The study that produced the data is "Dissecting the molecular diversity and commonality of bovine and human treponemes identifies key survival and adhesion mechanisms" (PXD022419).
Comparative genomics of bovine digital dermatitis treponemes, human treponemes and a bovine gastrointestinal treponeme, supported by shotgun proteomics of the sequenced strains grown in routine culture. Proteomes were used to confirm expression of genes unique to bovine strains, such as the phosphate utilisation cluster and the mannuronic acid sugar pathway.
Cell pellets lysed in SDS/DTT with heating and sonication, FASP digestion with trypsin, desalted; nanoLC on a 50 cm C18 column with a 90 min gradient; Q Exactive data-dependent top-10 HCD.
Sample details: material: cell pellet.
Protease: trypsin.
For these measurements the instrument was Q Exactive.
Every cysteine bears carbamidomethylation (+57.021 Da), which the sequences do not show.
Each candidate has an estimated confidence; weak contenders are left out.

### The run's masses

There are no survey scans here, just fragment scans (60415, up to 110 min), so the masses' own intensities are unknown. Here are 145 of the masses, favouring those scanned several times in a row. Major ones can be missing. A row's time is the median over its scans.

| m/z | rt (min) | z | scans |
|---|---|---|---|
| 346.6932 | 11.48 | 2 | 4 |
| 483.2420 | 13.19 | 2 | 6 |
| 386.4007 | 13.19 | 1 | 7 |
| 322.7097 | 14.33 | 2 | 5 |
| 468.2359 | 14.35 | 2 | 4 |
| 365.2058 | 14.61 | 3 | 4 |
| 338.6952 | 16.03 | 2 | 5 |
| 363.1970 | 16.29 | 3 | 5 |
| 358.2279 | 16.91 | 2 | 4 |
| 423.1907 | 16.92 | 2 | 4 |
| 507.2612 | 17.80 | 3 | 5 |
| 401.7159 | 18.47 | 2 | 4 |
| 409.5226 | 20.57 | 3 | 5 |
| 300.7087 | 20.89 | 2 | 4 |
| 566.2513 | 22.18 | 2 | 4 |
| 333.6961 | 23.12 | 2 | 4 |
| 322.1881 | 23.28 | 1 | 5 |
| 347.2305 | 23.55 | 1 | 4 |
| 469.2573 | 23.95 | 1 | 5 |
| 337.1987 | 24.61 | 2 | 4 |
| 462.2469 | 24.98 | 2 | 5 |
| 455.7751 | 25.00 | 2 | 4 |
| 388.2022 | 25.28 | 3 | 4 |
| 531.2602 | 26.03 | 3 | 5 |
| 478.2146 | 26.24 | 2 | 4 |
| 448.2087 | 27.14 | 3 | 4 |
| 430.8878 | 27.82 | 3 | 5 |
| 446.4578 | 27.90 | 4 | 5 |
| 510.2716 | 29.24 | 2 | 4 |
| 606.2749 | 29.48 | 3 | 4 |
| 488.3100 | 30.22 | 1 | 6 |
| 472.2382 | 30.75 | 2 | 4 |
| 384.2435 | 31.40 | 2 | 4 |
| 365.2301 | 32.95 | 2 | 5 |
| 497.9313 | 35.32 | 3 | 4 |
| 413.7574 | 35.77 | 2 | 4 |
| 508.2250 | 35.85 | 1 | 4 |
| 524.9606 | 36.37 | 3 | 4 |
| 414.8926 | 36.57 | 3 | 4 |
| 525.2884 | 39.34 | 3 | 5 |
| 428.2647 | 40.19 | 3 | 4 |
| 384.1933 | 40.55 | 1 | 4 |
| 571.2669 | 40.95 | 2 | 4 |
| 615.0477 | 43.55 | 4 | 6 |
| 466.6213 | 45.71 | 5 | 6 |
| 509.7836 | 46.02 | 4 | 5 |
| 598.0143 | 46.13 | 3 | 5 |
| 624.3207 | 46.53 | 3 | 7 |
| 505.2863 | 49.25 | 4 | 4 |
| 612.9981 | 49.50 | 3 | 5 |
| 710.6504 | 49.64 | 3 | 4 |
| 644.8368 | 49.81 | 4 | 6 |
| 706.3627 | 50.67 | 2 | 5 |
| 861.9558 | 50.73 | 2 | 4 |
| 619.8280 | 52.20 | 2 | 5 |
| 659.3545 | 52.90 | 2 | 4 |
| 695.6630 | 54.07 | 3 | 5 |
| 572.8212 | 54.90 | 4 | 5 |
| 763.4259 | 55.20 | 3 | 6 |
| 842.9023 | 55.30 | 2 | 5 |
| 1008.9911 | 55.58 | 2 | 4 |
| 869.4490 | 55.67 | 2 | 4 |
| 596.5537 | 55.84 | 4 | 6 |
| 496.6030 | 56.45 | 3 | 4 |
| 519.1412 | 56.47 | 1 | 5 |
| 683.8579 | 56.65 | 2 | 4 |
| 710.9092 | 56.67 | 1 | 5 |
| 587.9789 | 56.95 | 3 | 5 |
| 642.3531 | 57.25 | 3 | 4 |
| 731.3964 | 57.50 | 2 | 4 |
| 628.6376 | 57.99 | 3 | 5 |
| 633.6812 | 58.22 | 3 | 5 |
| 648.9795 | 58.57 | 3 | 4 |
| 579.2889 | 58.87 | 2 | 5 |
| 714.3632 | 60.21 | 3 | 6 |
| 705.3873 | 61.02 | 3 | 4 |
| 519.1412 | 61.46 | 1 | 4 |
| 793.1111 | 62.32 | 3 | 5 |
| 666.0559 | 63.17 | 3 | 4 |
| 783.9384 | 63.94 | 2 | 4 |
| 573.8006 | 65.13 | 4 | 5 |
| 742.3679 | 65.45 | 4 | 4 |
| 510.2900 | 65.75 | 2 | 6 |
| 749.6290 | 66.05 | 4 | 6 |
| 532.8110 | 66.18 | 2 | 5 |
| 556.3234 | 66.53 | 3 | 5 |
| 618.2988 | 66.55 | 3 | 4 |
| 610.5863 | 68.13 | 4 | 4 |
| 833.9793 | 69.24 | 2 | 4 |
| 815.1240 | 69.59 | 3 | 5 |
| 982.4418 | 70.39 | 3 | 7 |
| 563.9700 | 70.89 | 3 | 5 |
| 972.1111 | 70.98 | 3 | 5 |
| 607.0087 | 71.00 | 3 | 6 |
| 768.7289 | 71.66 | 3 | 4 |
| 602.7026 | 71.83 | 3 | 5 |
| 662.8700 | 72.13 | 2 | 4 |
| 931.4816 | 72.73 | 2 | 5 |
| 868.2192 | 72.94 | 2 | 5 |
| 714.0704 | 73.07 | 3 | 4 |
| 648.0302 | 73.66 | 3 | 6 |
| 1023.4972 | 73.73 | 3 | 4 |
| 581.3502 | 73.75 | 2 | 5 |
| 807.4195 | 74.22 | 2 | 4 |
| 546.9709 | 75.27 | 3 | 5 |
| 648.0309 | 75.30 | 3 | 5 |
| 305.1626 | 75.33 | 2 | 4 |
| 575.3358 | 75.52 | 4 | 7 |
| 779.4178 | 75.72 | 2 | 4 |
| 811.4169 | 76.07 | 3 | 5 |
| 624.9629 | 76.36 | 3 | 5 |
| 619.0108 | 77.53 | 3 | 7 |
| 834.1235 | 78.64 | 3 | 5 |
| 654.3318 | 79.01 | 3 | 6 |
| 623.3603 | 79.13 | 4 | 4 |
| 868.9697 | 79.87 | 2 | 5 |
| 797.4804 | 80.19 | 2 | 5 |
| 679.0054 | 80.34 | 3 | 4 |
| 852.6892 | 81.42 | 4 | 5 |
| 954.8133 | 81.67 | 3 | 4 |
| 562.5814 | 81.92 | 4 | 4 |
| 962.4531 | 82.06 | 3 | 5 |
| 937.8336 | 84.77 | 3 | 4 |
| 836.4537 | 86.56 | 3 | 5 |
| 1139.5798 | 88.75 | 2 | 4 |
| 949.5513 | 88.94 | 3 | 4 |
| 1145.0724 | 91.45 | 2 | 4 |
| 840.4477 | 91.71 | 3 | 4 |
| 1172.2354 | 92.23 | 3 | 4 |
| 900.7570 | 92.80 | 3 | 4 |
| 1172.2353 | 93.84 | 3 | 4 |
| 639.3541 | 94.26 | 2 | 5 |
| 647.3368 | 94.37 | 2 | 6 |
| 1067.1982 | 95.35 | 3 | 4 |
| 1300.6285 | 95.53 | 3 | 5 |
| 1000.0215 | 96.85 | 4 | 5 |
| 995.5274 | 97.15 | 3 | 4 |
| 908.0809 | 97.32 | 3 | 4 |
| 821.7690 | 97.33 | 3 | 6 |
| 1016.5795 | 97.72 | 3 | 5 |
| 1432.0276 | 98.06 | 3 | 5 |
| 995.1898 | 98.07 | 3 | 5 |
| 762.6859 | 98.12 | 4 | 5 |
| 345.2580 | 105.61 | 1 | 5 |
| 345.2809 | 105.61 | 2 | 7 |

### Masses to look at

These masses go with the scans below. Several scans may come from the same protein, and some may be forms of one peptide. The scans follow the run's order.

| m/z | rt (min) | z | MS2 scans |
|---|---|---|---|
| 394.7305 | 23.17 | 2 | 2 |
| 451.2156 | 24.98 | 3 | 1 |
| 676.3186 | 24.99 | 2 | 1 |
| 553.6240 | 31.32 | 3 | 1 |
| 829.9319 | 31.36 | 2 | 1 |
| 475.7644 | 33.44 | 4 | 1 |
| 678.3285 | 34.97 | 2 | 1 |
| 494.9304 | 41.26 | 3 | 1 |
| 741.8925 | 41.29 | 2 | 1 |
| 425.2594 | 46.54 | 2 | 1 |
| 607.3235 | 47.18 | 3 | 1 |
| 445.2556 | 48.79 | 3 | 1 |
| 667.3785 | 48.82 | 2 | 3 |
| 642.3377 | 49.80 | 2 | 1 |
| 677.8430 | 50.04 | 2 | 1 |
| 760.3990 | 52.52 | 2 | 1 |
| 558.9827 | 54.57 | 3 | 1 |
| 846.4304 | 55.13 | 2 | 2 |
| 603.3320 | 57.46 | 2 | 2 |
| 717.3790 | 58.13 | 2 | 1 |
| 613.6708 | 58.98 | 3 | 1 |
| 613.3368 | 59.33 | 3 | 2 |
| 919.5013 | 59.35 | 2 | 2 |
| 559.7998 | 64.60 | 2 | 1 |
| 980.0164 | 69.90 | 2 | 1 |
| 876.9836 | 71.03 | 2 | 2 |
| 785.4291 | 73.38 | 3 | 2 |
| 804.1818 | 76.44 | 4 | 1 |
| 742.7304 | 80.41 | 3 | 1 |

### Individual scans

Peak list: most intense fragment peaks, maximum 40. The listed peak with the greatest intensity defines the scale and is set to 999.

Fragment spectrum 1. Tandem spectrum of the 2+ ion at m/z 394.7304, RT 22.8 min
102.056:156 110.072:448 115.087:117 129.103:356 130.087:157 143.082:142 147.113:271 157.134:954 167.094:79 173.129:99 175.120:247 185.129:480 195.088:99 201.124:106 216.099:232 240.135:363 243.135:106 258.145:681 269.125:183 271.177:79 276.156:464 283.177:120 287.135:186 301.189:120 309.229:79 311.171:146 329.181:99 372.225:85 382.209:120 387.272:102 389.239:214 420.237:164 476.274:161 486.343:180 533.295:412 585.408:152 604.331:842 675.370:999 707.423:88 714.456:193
Candidates, best first:
1) IAAGSLEK: 99%
From: Selenide, water dikinase (selD, A0A0B7GWY0, Treponema phagedenis)
Matched peaks:
675.370 → y7
157.134 → a2
604.331 → y6
258.145 → y2-H2O
185.129 → b2
276.156 → y2
533.295 → y5
129.103 → y1-H2O
147.113 → y1
216.099 → AGS internal
389.239 → y3
287.135 → AAGS internal
476.274 → y4
130.087 → y1-NH3
102.056 → immonium E
143.082 → AA internal
382.209 → b5-H2O
115.087 → AA-CO internal
201.124 → SL internal
243.135 → LE internal
329.181 → y7-H2O²⁺
173.129 → SL-CO internal
Probably co-isolated: KAAGHEVVVLR [z=3] - y1 175.120, b3 271.177, y3 387.272, y4 486.343, y5 585.408, y6 714.456

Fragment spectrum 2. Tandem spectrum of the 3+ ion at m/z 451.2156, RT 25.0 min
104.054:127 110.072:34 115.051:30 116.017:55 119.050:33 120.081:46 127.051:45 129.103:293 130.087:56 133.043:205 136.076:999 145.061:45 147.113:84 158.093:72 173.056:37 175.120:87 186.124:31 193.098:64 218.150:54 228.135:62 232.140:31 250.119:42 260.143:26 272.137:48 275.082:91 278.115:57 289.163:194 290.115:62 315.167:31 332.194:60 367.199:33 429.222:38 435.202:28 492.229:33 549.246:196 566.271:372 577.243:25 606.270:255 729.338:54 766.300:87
Candidates, best first:
1) MKLNVCGGCNAK: 99%
From: Selenide, water dikinase (selD, A0A0B7GWY0, Treponema phagedenis)
Matched peaks:
129.103 → y1-H2O
606.270 → y6
133.043 → immonium C(cam)
549.246 → y5
104.054 → immonium M
275.082 → CGG internal
766.300 → y7
147.113 → y1
332.194 → y3
130.087 → y1-NH3
218.150 → y2
729.338 → b6-NH3
492.229 → y4
315.167 → y3-NH3
260.143 → b2

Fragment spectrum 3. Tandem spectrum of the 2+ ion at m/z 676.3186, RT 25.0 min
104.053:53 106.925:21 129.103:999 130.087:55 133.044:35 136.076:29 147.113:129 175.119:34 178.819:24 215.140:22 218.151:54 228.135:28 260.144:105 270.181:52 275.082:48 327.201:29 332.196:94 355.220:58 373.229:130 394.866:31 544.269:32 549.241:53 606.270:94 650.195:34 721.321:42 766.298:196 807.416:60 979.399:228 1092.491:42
Same neutral mass as scan 2, at another charge and at about the same time. Shared peaks include that scan's b2, y1, y2, y3, y5, y6 and y7.
Candidates, best first:
1) MKLNVCGGCNAK: 99%
From: Selenide, water dikinase (selD, A0A0B7GWY0, Treponema phagedenis)
Matched peaks:
129.103 → y1-H2O
979.399 → y9
766.298 → y7
373.229 → b3
147.113 → y1
260.144 → b2
606.270 → y6
332.196 → y3
355.220 → b3-H2O
130.087 → y1-NH3
218.151 → y2
549.241 → y5
104.053 → immonium M
275.082 → CN internal
1092.491 → y10
133.044 → immonium C(cam)
327.201 → LNV internal
228.135 → LN internal

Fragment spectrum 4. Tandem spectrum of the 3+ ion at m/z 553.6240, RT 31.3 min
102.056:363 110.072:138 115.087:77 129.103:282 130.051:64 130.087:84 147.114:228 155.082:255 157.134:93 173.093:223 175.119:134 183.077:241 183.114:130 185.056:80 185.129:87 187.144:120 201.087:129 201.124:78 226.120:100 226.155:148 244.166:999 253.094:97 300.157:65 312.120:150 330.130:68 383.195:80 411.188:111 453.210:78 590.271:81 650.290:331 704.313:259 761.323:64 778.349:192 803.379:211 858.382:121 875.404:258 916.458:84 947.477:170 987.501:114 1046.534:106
Candidates, best first:
1) EAEVALVGGHSIHDPK: 90%
From: Selenide, water dikinase (selD, A0A0B7GWY0, Treponema phagedenis)
Matched peaks:
244.166 → y2
102.056 → a1
129.103 → y1-H2O
183.077 → b2-H2O
147.114 → y1
173.093 → a2
947.477 → y9
312.120 → b3-H2O
226.155 → y2-H2O
110.072 → immonium H
183.114 → SI-H2O internal
201.087 → b2
411.188 → b4-H2O
1046.534 → y10
253.094 → HD internal
157.134 → AL-CO internal
185.129 → AL internal
130.087 → y1-NH3
453.210 → SIHD internal
201.124 → SI internal
330.130 → b3
300.157 → AEV internal

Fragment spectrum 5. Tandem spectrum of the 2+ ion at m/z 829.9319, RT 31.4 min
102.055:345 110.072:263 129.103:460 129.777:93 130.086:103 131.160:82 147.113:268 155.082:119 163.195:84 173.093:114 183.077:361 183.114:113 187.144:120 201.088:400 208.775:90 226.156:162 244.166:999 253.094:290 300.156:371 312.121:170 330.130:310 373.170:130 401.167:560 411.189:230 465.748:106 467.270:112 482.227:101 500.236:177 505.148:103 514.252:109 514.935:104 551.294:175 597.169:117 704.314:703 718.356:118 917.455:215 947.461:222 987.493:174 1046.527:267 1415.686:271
The same neutral mass as scan 4, at another charge and at about the same time. The peaks in common include scan 4's b2, b3, y1 and y2.
Candidates, best first:
1) EAEVALVGGHSIHDPK: 90%
From: Selenide, water dikinase (selD, A0A0B7GWY0, Treponema phagedenis)
Matched peaks:
244.166 → y2
129.103 → y1-H2O
201.088 → b2
300.156 → AEV internal
183.077 → b2-H2O
102.055 → a1
330.130 → b3
253.094 → HD internal
1415.686 → b14
147.113 → y1
110.072 → immonium H
411.189 → b4-H2O
500.236 → b5
312.121 → b3-H2O
226.156 → y2-H2O
173.093 → a2
130.086 → y1-NH3
482.227 → b5-H2O

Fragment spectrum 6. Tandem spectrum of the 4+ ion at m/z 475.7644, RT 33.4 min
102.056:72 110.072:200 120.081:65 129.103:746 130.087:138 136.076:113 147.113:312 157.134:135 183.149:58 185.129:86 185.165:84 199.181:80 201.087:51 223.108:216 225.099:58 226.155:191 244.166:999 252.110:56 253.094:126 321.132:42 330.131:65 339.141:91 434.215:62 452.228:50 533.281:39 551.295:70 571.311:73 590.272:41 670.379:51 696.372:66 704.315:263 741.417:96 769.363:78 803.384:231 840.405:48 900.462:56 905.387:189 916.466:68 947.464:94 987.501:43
Relative to scan 4, the neutral mass is about 241.18 Da heavier. The peaks in common include scan 4's y1, y2 and y9. Shifted by that mass: scan 4's b3 to 571.311 (b5 here).
Candidates, best first:
1) LKEAEVALVGGHSIHDPK: 90%
From: Selenide, water dikinase (selD, A0A0B7GWY0, Treponema phagedenis)
Matched peaks:
244.166 → y2
129.103 → y1-H2O
147.113 → y1
110.072 → immonium H
226.155 → y2-H2O
130.087 → y1-NH3
741.417 → b7
947.464 → y9
339.141 → GGHS internal
571.311 → b5
102.056 → immonium E
696.372 → y6
330.131 → EAE internal
252.110 → GGH internal
670.379 → b6

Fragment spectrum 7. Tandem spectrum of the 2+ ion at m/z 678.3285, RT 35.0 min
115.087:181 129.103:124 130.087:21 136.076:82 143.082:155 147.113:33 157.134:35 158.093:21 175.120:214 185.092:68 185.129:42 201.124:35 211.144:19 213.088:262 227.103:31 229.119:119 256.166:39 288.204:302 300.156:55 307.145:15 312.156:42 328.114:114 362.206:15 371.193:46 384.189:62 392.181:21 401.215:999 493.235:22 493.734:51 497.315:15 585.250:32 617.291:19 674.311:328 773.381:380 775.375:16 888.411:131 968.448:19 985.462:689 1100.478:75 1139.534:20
Candidates, best first:
1) AAIDPDVGTDPER: 99%
From: Uncharacterized protein (FUT82_08955, A0A0B7GSU9, Treponema phagedenis)
Matched peaks:
401.215 → y3
985.462 → y9
773.381 → y7
674.311 → y6
213.088 → DP internal
175.120 → y1
115.087 → a2
143.082 → b2
888.411 → y8
229.119 → ID internal
328.114 → DPD internal
185.092 → DP-CO internal
384.189 → y3-NH3
300.156 → AID internal
371.193 → b4
185.129 → AI internal
312.156 → PDV internal
256.166 → b3
201.124 → ID-CO internal
157.134 → AI-CO internal
585.250 → PDVGTD internal
227.103 → PE internal
493.235 → y9²⁺
158.093 → y1-NH3
617.291 → y5

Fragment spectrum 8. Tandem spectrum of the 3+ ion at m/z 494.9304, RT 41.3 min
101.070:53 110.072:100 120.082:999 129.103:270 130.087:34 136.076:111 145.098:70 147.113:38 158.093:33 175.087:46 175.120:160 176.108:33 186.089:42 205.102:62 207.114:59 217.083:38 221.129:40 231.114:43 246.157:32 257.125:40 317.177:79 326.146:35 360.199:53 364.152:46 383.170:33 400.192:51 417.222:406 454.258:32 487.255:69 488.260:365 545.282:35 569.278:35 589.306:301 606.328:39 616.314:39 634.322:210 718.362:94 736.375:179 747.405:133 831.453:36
Candidates, best first:
1) KAASEFLFTAGGQR: 99%
From: Selenide, water dikinase (selD, A0A0B7GWY0, Treponema phagedenis)
Matched peaks:
120.082 → immonium F
417.222 → y4
488.260 → y5
589.306 → y6
634.322 → b6
736.375 → y7
175.120 → y1
747.405 → b7
718.362 → y7-H2O
487.255 → b5
360.199 → y3
400.192 → y4-NH3
364.152 → SEF internal
186.089 → GQ internal
606.328 → a6
616.314 → b6-H2O
217.083 → SE internal
831.453 → y8-H2O
158.093 → y1-NH3

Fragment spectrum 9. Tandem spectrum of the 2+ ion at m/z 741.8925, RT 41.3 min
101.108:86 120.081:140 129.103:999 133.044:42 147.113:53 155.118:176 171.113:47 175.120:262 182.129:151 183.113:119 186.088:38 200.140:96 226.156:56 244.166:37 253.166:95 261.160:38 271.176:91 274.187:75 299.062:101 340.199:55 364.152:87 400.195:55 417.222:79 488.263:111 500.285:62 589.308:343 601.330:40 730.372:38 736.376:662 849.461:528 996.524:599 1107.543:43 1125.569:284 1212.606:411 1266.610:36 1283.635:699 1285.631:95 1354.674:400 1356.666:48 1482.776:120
Same neutral mass as scan 8, at another charge and at about the same time. The peaks in common include that scan's y1, y4, y5, y6 and y7.
Candidates, best first:
1) KAASEFLFTAGGQR: 99%
From: Selenide, water dikinase (selD, A0A0B7GWY0, Treponema phagedenis)
Matched peaks:
1283.635 → y12
736.376 → y7
996.524 → y9
849.461 → y8
1212.606 → y11
1354.674 → y13
589.308 → y6
1125.569 → y10
175.120 → y1
182.129 → b2-H2O
120.081 → immonium F
1482.776 → precursor
183.113 → b2-NH3
488.263 → y5
200.140 → b2
253.166 → b3-H2O
271.176 → b3
364.152 → SEF internal
101.108 → a1
417.222 → y4
400.195 → y4-NH3
340.199 → b4-H2O
261.160 → FL internal
186.088 → GQ internal
730.372 → b7-NH3
1266.610 → y12-NH3

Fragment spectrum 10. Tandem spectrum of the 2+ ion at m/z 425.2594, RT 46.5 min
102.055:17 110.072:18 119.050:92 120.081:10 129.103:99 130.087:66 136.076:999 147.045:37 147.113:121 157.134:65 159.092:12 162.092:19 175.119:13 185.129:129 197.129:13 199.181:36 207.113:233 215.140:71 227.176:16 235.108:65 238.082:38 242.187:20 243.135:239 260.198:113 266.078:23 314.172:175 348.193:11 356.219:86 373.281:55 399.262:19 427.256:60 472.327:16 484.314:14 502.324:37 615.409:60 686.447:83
Candidates, best first:
1) YALEIIK: 99%
From: Selenide, water dikinase (selD, A0A0B7GWY0, Treponema phagedenis)
Matched peaks:
136.076 → immonium Y
243.135 → LE internal
207.113 → a2
314.172 → ALE internal
185.129 → AL internal
147.113 → y1
260.198 → y2
129.103 → y1-H2O
356.219 → LEI internal
686.447 → y6
215.140 → LE-CO internal
130.087 → y1-NH3
235.108 → b2
157.134 → AL-CO internal
427.256 → ALEI internal
615.409 → y5
373.281 → y3
502.324 → y4
199.181 → II-CO internal
242.187 → y2-H2O
102.055 → immonium E
227.176 → II internal
484.314 → y4-H2O
348.193 → b3

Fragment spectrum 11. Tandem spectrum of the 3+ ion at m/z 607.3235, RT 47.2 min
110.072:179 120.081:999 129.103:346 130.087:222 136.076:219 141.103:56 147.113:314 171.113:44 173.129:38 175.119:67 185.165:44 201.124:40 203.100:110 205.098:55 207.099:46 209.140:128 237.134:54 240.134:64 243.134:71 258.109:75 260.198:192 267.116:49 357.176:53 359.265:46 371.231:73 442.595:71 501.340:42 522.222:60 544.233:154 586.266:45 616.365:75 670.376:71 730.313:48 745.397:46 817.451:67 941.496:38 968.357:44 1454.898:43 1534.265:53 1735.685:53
Candidates, best first:
1) KEILEGFSGNEDAAVIK: 99%
From: Selenide, water dikinase (selD, A0A0B7GWY0, Treponema phagedenis)
Matched peaks:
120.081 → immonium F
129.103 → y1-H2O
147.113 → y1
130.087 → y1-NH3
260.198 → y2
616.365 → y6
258.109 → DAA internal
371.231 → b3
243.134 → EI internal
670.376 → b6
817.451 → b7
240.134 → b2-H2O
205.098 → GF internal
357.176 → DAAV internal
745.397 → y7
359.265 → y3
171.113 → AV internal
501.340 → y5

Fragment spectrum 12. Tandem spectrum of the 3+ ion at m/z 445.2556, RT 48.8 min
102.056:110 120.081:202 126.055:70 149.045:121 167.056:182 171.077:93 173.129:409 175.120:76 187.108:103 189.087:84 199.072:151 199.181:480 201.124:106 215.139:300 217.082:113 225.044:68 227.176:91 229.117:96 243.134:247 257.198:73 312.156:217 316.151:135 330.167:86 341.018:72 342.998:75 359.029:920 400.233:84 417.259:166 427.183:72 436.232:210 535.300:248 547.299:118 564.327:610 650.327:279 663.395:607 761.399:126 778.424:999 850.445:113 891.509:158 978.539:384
Candidates, best first:
1) ILESIDVFNRK: 99%
From: Selenide, water dikinase (selD, A0A0B7GWY0, Treponema phagedenis)
Matched peaks:
778.424 → y6
564.327 → y4
663.395 → y5
199.181 → a2
173.129 → SI-CO internal
978.539 → y8
215.139 → LE-CO internal
243.134 → LE internal
312.156 → LES-H2O internal
120.081 → immonium F
417.259 → y3
891.509 → y7
199.072 → ES-H2O internal
316.151 → SID internal
761.399 → y6-NH3
547.299 → y4-NH3
217.082 → ES internal
102.056 → immonium E
201.124 → SI internal
229.117 → ID internal
227.176 → b2
330.167 → LES internal
400.233 → y3-NH3
189.087 → ES-CO internal

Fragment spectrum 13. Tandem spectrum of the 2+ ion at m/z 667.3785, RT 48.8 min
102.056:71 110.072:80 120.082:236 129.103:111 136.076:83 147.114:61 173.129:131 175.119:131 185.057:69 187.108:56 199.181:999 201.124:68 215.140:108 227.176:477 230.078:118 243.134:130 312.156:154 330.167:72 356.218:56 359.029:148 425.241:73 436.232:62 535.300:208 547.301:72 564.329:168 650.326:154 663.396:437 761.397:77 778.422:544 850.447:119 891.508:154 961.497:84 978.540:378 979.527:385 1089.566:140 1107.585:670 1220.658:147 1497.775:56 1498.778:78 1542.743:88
Same neutral mass as scan 12, at another charge and at about the same time. Shared peaks include that scan's b2, y4, y5, y6, y7 and y8.
Candidates, best first:
1) ILESIDVFNRK: 99%
From: Selenide, water dikinase (selD, A0A0B7GWY0, Treponema phagedenis)
Matched peaks:
199.181 → a2
1107.585 → y9
778.422 → y6
227.176 → b2
663.396 → y5
978.540 → y8
120.082 → immonium F
564.329 → y4
312.156 → LES-H2O internal
891.508 → y7
1220.658 → y10
1089.566 → y9-H2O
173.129 → SI-CO internal
243.134 → LE internal
129.103 → y1-H2O
215.140 → LE-CO internal
761.397 → y6-NH3
425.241 → b4-H2O
547.301 → y4-NH3
330.167 → LES internal
102.056 → immonium E
201.124 → SI internal
147.114 → y1
356.218 → b3

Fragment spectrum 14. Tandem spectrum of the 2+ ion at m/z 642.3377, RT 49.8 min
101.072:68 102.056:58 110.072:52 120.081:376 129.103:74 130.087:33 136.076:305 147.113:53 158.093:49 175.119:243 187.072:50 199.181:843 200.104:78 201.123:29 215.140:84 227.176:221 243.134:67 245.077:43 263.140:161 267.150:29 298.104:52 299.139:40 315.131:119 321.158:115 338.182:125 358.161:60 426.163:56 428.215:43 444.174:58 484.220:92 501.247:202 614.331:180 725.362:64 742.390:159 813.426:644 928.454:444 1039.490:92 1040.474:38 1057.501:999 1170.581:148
Candidates, best first:
1) LLEDAQLYYR: 99%
From: Uncharacterized protein (FUT82_08955, A0A0B7GSU9, Treponema phagedenis)
Matched peaks:
1057.501 → y8
199.181 → a2
813.426 → y6
928.454 → y7
136.076 → immonium Y
175.119 → y1
227.176 → b2
501.247 → y3
614.331 → y4
742.390 → y5
1170.581 → y9
338.182 → y2
315.131 → DAQ internal
321.158 → y2-NH3
484.220 → y3-NH3
1039.490 → y8-H2O
215.140 → LE-CO internal
200.104 → AQ internal
101.072 → immonium Q
243.134 → LE internal
725.362 → y5-NH3
358.161 → LED internal
102.056 → immonium E
444.174 → EDAQ internal
187.072 → DA internal
158.093 → y1-NH3
245.077 → ED internal
428.215 → DAQL internal
1040.474 → y8-NH3

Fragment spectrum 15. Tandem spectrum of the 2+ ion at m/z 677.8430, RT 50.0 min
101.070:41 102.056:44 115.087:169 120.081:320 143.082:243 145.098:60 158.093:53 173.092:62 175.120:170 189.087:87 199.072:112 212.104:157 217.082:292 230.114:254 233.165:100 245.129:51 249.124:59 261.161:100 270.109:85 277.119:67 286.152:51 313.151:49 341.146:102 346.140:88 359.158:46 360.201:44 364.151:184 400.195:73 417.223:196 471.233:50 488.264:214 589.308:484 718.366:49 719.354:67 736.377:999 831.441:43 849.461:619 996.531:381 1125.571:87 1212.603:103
Compared with scan 8, this peptide measures about 128.10 Da lighter. Shared peaks include that scan's y1, y3, y4, y5, y6 and y7. Shifted by that mass: scan 8's b5 to 359.158 (b4 here).
Candidates, best first:
1) AASEFLFTAGGQR: 99%
From: Selenide, water dikinase (selD, A0A0B7GWY0, Treponema phagedenis)
Matched peaks:
736.377 → y7
849.461 → y8
589.308 → y6
996.531 → y9
120.081 → immonium F
217.082 → SE internal
230.114 → b3
143.082 → b2
488.264 → y5
417.223 → y4
364.151 → SEF internal
175.120 → y1
115.087 → a2
212.104 → b3-H2O
199.072 → SE-H2O internal
1212.603 → y11
341.146 → b4-H2O
233.165 → FL-CO internal
261.161 → FL internal
346.140 → SEF-H2O internal
189.087 → SE-CO internal
1125.571 → y10
400.195 → y4-NH3
277.119 → EF internal
719.354 → y7-NH3
173.092 → TA internal
145.098 → TA-CO internal
249.124 → FT internal
158.093 → y1-NH3
286.152 → y2-NH3
471.233 → y5-NH3
718.366 → y7-H2O
359.158 → b4
360.201 → y3
102.056 → immonium E
101.070 → immonium Q

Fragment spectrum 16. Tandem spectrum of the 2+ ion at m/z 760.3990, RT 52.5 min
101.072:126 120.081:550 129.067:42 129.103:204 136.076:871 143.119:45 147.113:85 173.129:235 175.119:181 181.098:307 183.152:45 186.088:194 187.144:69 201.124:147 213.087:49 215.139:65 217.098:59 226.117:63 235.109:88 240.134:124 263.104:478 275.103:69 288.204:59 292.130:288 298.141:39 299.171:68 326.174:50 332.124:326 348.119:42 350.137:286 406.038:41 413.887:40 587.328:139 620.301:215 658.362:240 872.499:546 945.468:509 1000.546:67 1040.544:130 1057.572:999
Candidates, best first:
1) FDSIGQLTAANNLR: 99%
From: FAD synthase (FUT82_02985, A0A0B7GWF4, Treponema phagedenis)
Matched peaks:
1057.572 → y10
120.081 → immonium F
872.499 → y8
263.104 → b2
332.124 → b3-H2O
350.137 → b3
658.362 → y6
173.129 → SI-CO internal
186.088 → GQ internal
175.119 → y1
201.124 → SI internal
587.328 → y5
1040.544 → y10-NH3
101.072 → immonium Q
235.109 → a2
187.144 → LT-CO internal
299.171 → IGQ internal
1000.546 → y9
215.139 → LT internal
288.204 → y2

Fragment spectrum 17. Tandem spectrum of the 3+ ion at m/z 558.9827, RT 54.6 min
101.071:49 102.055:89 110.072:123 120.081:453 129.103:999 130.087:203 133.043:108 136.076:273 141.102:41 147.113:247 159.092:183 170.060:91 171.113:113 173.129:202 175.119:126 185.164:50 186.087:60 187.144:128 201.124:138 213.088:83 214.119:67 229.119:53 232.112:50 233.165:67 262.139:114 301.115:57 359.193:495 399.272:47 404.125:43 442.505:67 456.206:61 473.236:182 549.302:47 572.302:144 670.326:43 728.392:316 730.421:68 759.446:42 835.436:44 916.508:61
Candidates, best first:
1) IKYGLCVLGVVNPDK: 90%
From: Selenide, water dikinase (selD, A0A0B7GWY0, Treponema phagedenis)
Matched peaks:
129.103 → y1-H2O
359.193 → y3
728.392 → y7
136.076 → immonium Y
147.113 → y1
130.087 → y1-NH3
473.236 → y4
572.302 → y5
262.139 → y2
133.043 → immonium C(cam)
456.206 → y4-NH3

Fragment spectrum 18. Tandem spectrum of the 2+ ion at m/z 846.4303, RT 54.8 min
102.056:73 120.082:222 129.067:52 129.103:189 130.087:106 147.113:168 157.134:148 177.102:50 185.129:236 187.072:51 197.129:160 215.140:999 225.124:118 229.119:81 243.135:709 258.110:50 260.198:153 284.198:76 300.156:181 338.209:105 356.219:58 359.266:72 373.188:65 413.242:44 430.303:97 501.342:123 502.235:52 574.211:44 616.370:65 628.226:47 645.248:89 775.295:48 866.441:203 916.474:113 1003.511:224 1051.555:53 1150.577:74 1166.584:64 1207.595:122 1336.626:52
Relative to scan 11, this peptide measures about 128.10 Da lighter. Recurring here: scan 11's y1, y2, y3, y5 and y6. Moved by the same mass: scan 11's b3 to 243.135 (b2 here).
Candidates, best first:
1) EILEGFSGNEDAAVIK: 99%
From: Selenide, water dikinase (selD, A0A0B7GWY0, Treponema phagedenis)
Matched peaks:
215.140 → a2
243.135 → b2
1003.511 → y10
120.082 → immonium F
129.103 → y1-H2O
300.156 → LEG internal
147.113 → y1
260.198 → y2
501.342 → y5
1207.595 → y12
225.124 → b2-H2O
916.474 → y9
130.087 → y1-NH3
338.209 → b3-H2O
430.303 → y4
284.198 → AVI internal
1150.577 → y11
102.056 → a1
359.266 → y3
616.370 → y6
356.219 → b3
187.072 → EG internal
258.110 → DAA internal
413.242 → ILEG internal

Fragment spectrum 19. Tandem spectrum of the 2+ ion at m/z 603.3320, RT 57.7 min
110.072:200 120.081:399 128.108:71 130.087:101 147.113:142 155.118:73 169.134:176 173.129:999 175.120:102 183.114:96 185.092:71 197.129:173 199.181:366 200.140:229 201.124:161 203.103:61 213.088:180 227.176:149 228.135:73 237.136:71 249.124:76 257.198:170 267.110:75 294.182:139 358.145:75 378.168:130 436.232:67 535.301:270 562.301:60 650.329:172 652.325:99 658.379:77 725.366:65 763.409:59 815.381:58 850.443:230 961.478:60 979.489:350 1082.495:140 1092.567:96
Compared with scan 13, this peptide measures about 128.09 Da lighter. Recurring here: that scan's b2. Shifted by that mass: scan 13's y4 to 436.232 (y3 here), y5 to 535.301 (y4 here), y6 to 650.329 (y5 here), y7 to 763.409 (y6 here), y8 to 850.443 (y7 here).
Candidates, best first:
1) ILESIDVFNR: 99%
From: Selenide, water dikinase (selD, A0A0B7GWY0, Treponema phagedenis)
Matched peaks:
120.081 → immonium F
199.181 → a2
979.489 → y8
535.301 → y4
850.443 → y7
650.329 → y5
227.176 → b2
175.120 → y1
1092.567 → y9
436.232 → y3
961.478 → y8-H2O
763.409 → y6

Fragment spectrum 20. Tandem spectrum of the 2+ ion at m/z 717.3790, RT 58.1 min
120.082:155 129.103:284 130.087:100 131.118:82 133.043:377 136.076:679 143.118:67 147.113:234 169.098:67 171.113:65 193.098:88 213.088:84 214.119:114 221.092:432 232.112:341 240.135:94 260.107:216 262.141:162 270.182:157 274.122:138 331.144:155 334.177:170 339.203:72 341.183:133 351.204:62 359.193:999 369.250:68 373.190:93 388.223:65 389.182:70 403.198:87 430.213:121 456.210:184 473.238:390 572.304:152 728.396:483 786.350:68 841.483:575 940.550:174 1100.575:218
Relative to scan 17, the neutral mass is about 241.18 Da lighter. Recurring here: scan 17's y1, y2, y3, y4, y5 and y7.
Candidates, best first:
1) YGLCVLGVVNPDK: 99%
From: Selenide, water dikinase (selD, A0A0B7GWY0, Treponema phagedenis)
Matched peaks:
359.193 → y3
136.076 → immonium Y
841.483 → y8
728.396 → y7
221.092 → b2
473.238 → y4
133.043 → immonium C(cam)
232.112 → CV-CO internal
129.103 → y1-H2O
147.113 → y1
1100.575 → y10
260.107 → CV internal
456.210 → y4-NH3
940.550 → y9
334.177 → b3
262.141 → y2
270.182 → VLG internal
331.144 → GLC internal
572.304 → y5
274.122 → LC internal
341.183 → y3-H2O
430.213 → GLCV internal
214.119 → VN internal
130.087 → y1-NH3
373.190 → LCV internal
193.098 → a2
213.088 → PD internal
369.250 → VLGV internal
143.118 → GL-CO internal
171.113 → GL internal

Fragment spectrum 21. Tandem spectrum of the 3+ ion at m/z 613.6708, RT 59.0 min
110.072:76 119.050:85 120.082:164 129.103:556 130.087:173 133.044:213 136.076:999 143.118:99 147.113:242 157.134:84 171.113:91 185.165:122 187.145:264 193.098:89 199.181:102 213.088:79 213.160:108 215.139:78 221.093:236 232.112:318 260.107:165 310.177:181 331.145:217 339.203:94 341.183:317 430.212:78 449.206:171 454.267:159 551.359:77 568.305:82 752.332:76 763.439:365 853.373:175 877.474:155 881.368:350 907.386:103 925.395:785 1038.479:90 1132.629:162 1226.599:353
Candidates, best first:
1) YGLCVLGVVNPDKIYK as its M+1 isotope: 90%
From: Selenide, water dikinase (selD, A0A0B7GWY0, Treponema phagedenis)
Matched peaks:
136.076 → immonium Y
129.103 → y1-H2O
763.439 → y6
341.183 → PDK internal
147.113 → y1
221.093 → b2
331.145 → GLC internal
133.044 → immonium C(cam)
310.177 → y2
130.087 → y1-NH3
1132.629 → y10
454.267 → PDKI internal
877.474 → y7
193.098 → a2
430.212 → GLCV internal
551.359 → y4

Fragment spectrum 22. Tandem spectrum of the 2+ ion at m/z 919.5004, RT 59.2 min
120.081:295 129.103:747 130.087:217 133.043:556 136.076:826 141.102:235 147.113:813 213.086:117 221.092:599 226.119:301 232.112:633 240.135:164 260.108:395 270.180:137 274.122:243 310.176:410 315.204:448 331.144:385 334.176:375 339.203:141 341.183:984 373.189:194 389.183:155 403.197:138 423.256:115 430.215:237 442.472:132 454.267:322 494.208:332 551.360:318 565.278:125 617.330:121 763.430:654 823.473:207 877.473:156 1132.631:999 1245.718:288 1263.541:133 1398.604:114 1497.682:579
Against scan 20, the neutral mass is about 404.24 Da heavier. The peaks in common include scan 20's b2, b3 and y1. Shifted by that mass: scan 20's y3 to 763.430 (y6 here), y4 to 877.473 (y7 here), y7 to 1132.631 (y10 here), y8 to 1245.718 (y11 here).
Candidates, best first:
1) YGLCVLGVVNPDKIYK: 99%
From: Selenide, water dikinase (selD, A0A0B7GWY0, Treponema phagedenis)
Matched peaks:
1132.631 → y10
341.183 → PDK internal
136.076 → immonium Y
147.113 → y1
129.103 → y1-H2O
763.430 → y6
232.112 → CV-CO internal
221.092 → b2
133.043 → immonium C(cam)
310.176 → y2
260.108 → CV internal
331.144 → GLC internal
334.176 → b3
494.208 → b4
454.267 → PDKI internal
551.360 → y4
1245.718 → y11
274.122 → LC internal
430.215 → GLCV internal
130.087 → y1-NH3
373.189 → LCV internal
877.473 → y7
270.180 → VLG internal
617.330 → PDKIY internal
213.086 → PD internal
423.256 → y3

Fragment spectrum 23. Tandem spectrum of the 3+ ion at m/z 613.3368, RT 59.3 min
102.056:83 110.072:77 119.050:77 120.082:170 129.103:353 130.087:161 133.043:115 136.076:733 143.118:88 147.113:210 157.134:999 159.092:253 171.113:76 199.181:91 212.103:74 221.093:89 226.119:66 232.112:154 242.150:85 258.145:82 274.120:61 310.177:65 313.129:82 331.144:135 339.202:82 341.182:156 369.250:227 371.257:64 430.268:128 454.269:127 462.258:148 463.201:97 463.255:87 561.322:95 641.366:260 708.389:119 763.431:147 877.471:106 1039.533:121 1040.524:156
Same neutral mass as scan 22, at another charge and at about the same time. Recurring here: that scan's b2, y1, y2, y6 and y7.
Candidates, best first:
1) YGLCVLGVVNPDKIYK: 90%
From: Selenide, water dikinase (selD, A0A0B7GWY0, Treponema phagedenis)
Matched peaks:
136.076 → immonium Y
129.103 → y1-H2O
369.250 → VLGV internal
147.113 → y1
130.087 → y1-NH3
341.182 → PDK internal
763.431 → y6
331.144 → GLC internal
454.269 → PDKI internal
133.043 → immonium C(cam)
877.471 → y7
221.093 → b2
310.177 → y2
Probably co-isolated: AIGSWFVSVEK [z=2] - b3 242.150, y4 462.258, y5 561.322, y6 708.389

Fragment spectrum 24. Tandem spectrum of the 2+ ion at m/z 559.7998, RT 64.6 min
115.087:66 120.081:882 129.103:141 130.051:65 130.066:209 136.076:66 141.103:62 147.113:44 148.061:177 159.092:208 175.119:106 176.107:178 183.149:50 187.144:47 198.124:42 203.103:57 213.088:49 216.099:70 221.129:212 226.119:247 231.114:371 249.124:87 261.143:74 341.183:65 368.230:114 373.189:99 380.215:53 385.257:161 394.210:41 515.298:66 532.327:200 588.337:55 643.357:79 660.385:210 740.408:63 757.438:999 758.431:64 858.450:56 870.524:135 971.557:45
Candidates, best first:
1) APDKIFWLE: 90%
From: Uncharacterized protein (FUT82_08955, A0A0B7GSU9, Treponema phagedenis)
Matched peaks:
120.081 → immonium F
159.092 → immonium W
148.061 → y1
261.143 → y2
130.051 → y1-H2O
341.183 → PDK internal
141.103 → a2
858.450 → b7
394.210 → b4-H2O
Probably co-isolated: FTLPQFPLR [z=2] - y1 175.119, b2 249.124, y3 385.257, y4 532.327, y5 660.385, y6 757.438, y7 870.524

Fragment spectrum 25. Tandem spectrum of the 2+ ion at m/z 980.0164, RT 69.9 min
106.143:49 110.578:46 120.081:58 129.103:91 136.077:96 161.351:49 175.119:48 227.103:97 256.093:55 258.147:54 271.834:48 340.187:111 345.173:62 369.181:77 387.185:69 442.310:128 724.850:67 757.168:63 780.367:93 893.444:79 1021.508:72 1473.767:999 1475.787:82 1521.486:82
Candidates, best first:
1) LDTGVPELIQLGSEQGFR: 90%
From: FAD synthase (FUT82_02985, A0A0B7GWF4, Treponema phagedenis)
Matched peaks:
1473.767 → y13
340.187 → PEL internal
227.103 → PE internal
780.367 → y7
893.444 → y8
369.181 → b4-H2O
1021.508 → y9
387.185 → b4
120.081 → immonium F
258.147 → TGV internal
175.119 → y1

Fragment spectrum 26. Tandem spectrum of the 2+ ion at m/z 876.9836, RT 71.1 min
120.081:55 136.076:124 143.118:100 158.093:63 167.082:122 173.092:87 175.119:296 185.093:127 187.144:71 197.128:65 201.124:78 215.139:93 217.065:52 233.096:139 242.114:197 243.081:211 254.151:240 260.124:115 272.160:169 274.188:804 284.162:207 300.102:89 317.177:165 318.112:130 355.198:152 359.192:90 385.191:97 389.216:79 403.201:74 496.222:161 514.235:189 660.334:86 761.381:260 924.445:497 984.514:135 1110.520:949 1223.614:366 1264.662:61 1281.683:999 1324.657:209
Candidates, best first:
1) ISTAVPSIAGLYELYR: 90%
From: Uncharacterized protein (FUT82_08955, A0A0B7GSU9, Treponema phagedenis)
Matched peaks:
1281.683 → y11
175.119 → y1
254.151 → TAV-H2O internal
284.162 → b3-H2O
242.114 → STA-H2O internal
272.160 → TAV internal
355.198 → b4-H2O
984.514 → y8
136.076 → immonium Y
260.124 → STA internal
359.192 → STAV internal
201.124 → b2
158.093 → y1-NH3
1264.662 → y11-NH3
Probably co-isolated: EMGLTIWYTAAEDVR [z=2] - y2 274.188, b3 318.112, y3 389.216, y6 660.334, y7 761.381, y8 924.445, y9 1110.520, y10 1223.614, y11 1324.657

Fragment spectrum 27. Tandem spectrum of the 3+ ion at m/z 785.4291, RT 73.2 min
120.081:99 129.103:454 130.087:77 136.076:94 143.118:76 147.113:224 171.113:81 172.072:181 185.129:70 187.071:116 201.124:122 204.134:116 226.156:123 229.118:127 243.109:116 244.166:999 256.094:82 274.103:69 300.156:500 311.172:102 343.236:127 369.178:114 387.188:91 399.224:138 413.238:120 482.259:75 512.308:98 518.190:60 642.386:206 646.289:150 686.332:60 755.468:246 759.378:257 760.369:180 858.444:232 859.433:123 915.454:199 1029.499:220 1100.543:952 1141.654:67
Candidates, best first:
1) KLCEDLVGNAIDASIIGEIVPK: 99%
From: Selenide, water dikinase (selD, A0A0B7GWY0, Treponema phagedenis)
Matched peaks:
244.166 → y2
1100.543 → b10
300.156 → AID internal
129.103 → y1-H2O
759.378 → b6
755.468 → y7
858.444 → b7
147.113 → y1
1029.499 → b9
642.386 → y6
915.454 → b8
172.072 → GN internal
646.289 → b5
399.224 → GEIV internal
343.236 → y3
229.118 → DL internal
226.156 → y2-H2O
201.124 → SI internal
413.238 → IIGE internal
187.071 → DA internal
243.109 → GNA internal
387.188 → IDAS internal
256.094 → DAS-H2O internal
171.113 → IG internal
130.087 → y1-NH3
143.118 → IG-CO internal
185.129 → AI internal
274.103 → DAS internal
1141.654 → y11
518.190 → LCED internal

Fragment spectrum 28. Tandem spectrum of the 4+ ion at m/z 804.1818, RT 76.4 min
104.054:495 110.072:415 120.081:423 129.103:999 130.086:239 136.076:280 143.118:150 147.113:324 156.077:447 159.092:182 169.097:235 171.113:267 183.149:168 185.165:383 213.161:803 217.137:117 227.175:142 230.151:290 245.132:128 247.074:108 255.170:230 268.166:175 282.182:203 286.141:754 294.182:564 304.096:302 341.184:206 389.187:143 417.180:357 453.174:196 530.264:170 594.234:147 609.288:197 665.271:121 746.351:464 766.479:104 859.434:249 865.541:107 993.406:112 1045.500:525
Candidates, best first:
1) IGDMLVLTKPLGVGLLSSGMSVGEIHAEDFK: 90%
From: Selenide, water dikinase (selD, A0A0B7GWY0, Treponema phagedenis)
Matched peaks:
129.103 → y1-H2O
213.161 → LV internal
286.141 → b3
294.182 → y2
1045.500 → y9
104.054 → immonium M
746.351 → y6
120.081 → immonium F
110.072 → immonium H
185.165 → LV-CO internal
417.180 → b4
147.113 → y1
304.096 → GDM internal
230.151 → TK internal
171.113 → b2
859.434 → y7
130.086 → y1-NH3
609.288 → y5
453.174 → HAED internal
268.166 → PLG internal
530.264 → b5
143.118 → a2
389.187 → a4
227.175 → LL internal
245.132 → ML internal
217.137 → ML-CO internal
247.074 → DM internal

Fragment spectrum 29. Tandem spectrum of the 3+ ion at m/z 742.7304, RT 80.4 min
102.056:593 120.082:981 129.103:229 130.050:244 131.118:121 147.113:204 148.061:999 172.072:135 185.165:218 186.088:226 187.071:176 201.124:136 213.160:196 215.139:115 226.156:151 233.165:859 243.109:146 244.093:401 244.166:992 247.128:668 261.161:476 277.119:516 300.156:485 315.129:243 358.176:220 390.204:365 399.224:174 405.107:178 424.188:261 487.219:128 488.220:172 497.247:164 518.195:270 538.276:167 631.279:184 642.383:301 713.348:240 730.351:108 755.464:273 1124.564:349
Relative to scan 27, the neutral mass is about 128.10 Da lighter. Recurring here: that scan's y1, y2, y6 and y7. Moved by the same mass: scan 27's b5 to 518.195 (b4 here), b6 to 631.279 (b5 here), b7 to 730.351 (b6 here).
Candidates, best first:
1) LCEDLVGNAIDASIIGEIVPK: 90%
From: Selenide, water dikinase (selD, A0A0B7GWY0, Treponema phagedenis)
Matched peaks:
244.166 → y2
102.056 → immonium E
642.383 → y6
755.464 → y7
518.195 → b4
129.103 → y1-H2O
147.113 → y1
631.279 → b5
226.156 → y2-H2O
730.351 → b6

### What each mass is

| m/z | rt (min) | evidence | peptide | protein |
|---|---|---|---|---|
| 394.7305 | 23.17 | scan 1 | IAAGSLEK | selD |
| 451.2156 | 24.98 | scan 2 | MKLNVCGGCNAK | selD |
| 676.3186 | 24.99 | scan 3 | MKLNVCGGCNAK | selD |
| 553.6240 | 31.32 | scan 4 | EAEVALVGGHSIHDPK | selD |
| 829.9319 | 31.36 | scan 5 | EAEVALVGGHSIHDPK | selD |
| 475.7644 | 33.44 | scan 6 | LKEAEVALVGGHSIHDPK | selD |
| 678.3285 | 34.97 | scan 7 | AAIDPDVGTDPER | Uncharacterized protein (A0A0B7GSU9) |
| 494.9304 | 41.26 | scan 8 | KAASEFLFTAGGQR | selD |
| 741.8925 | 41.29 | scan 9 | KAASEFLFTAGGQR | selD |
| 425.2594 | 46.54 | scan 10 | YALEIIK | selD |
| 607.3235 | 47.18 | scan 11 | KEILEGFSGNEDAAVIK | selD |
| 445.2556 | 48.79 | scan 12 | ILESIDVFNRK | selD |
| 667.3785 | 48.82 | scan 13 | ILESIDVFNRK | selD |
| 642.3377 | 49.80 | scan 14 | LLEDAQLYYR | Uncharacterized protein (A0A0B7GSU9) |
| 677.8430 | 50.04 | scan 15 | AASEFLFTAGGQR | selD |
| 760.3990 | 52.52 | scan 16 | FDSIGQLTAANNLR | FAD synthase (A0A0B7GWF4) |
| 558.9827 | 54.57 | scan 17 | IKYGLCVLGVVNPDK | selD |
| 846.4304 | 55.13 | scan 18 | EILEGFSGNEDAAVIK | selD |
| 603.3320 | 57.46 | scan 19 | ILESIDVFNR | selD |
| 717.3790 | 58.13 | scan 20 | YGLCVLGVVNPDK | selD |
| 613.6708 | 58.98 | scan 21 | YGLCVLGVVNPDKIYK as its M+1 isotope | selD |
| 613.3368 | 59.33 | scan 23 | YGLCVLGVVNPDKIYK | selD |
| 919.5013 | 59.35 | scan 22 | YGLCVLGVVNPDKIYK | selD |
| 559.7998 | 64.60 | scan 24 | APDKIFWLE | Uncharacterized protein (A0A0B7GSU9) |
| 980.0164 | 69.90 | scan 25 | LDTGVPELIQLGSEQGFR | FAD synthase (A0A0B7GWF4) |
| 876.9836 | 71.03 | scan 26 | ISTAVPSIAGLYELYR | Uncharacterized protein (A0A0B7GSU9) |
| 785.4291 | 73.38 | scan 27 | KLCEDLVGNAIDASIIGEIVPK | selD |
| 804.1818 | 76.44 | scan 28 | IGDMLVLTKPLGVGLLSSGMSVGEIHAEDFK | selD |
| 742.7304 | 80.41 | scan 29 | LCEDLVGNAIDASIIGEIVPK | selD |

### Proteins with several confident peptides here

- Scans 1, 2, 3, 4, 5, 6, 8, 9, 10, 11, 12, 13, 15, 17, 18, 19, 20, 21, 22, 23, 27, 28 and 29: 17 peptides of Selenide, water dikinase (selD, A0A0B7GWY0, Treponema phagedenis). These scans cover residues 1-47, 119-154, 160-190, 202-208, 250-263 and 305-326 of its 334 residues.
- Scans 7, 14, 24 and 26: 4 peptides of Uncharacterized protein (FUT82_08955, A0A0B7GSU9, Treponema phagedenis). These scans cover residues 34-49, 75-87, 90-99 and 142-150 of its 150 residues.
- Scans 16 and 25: 2 peptides of FAD synthase (FUT82_02985, A0A0B7GWF4, Treponema phagedenis). These scans cover residues 135-166 of its 276 residues.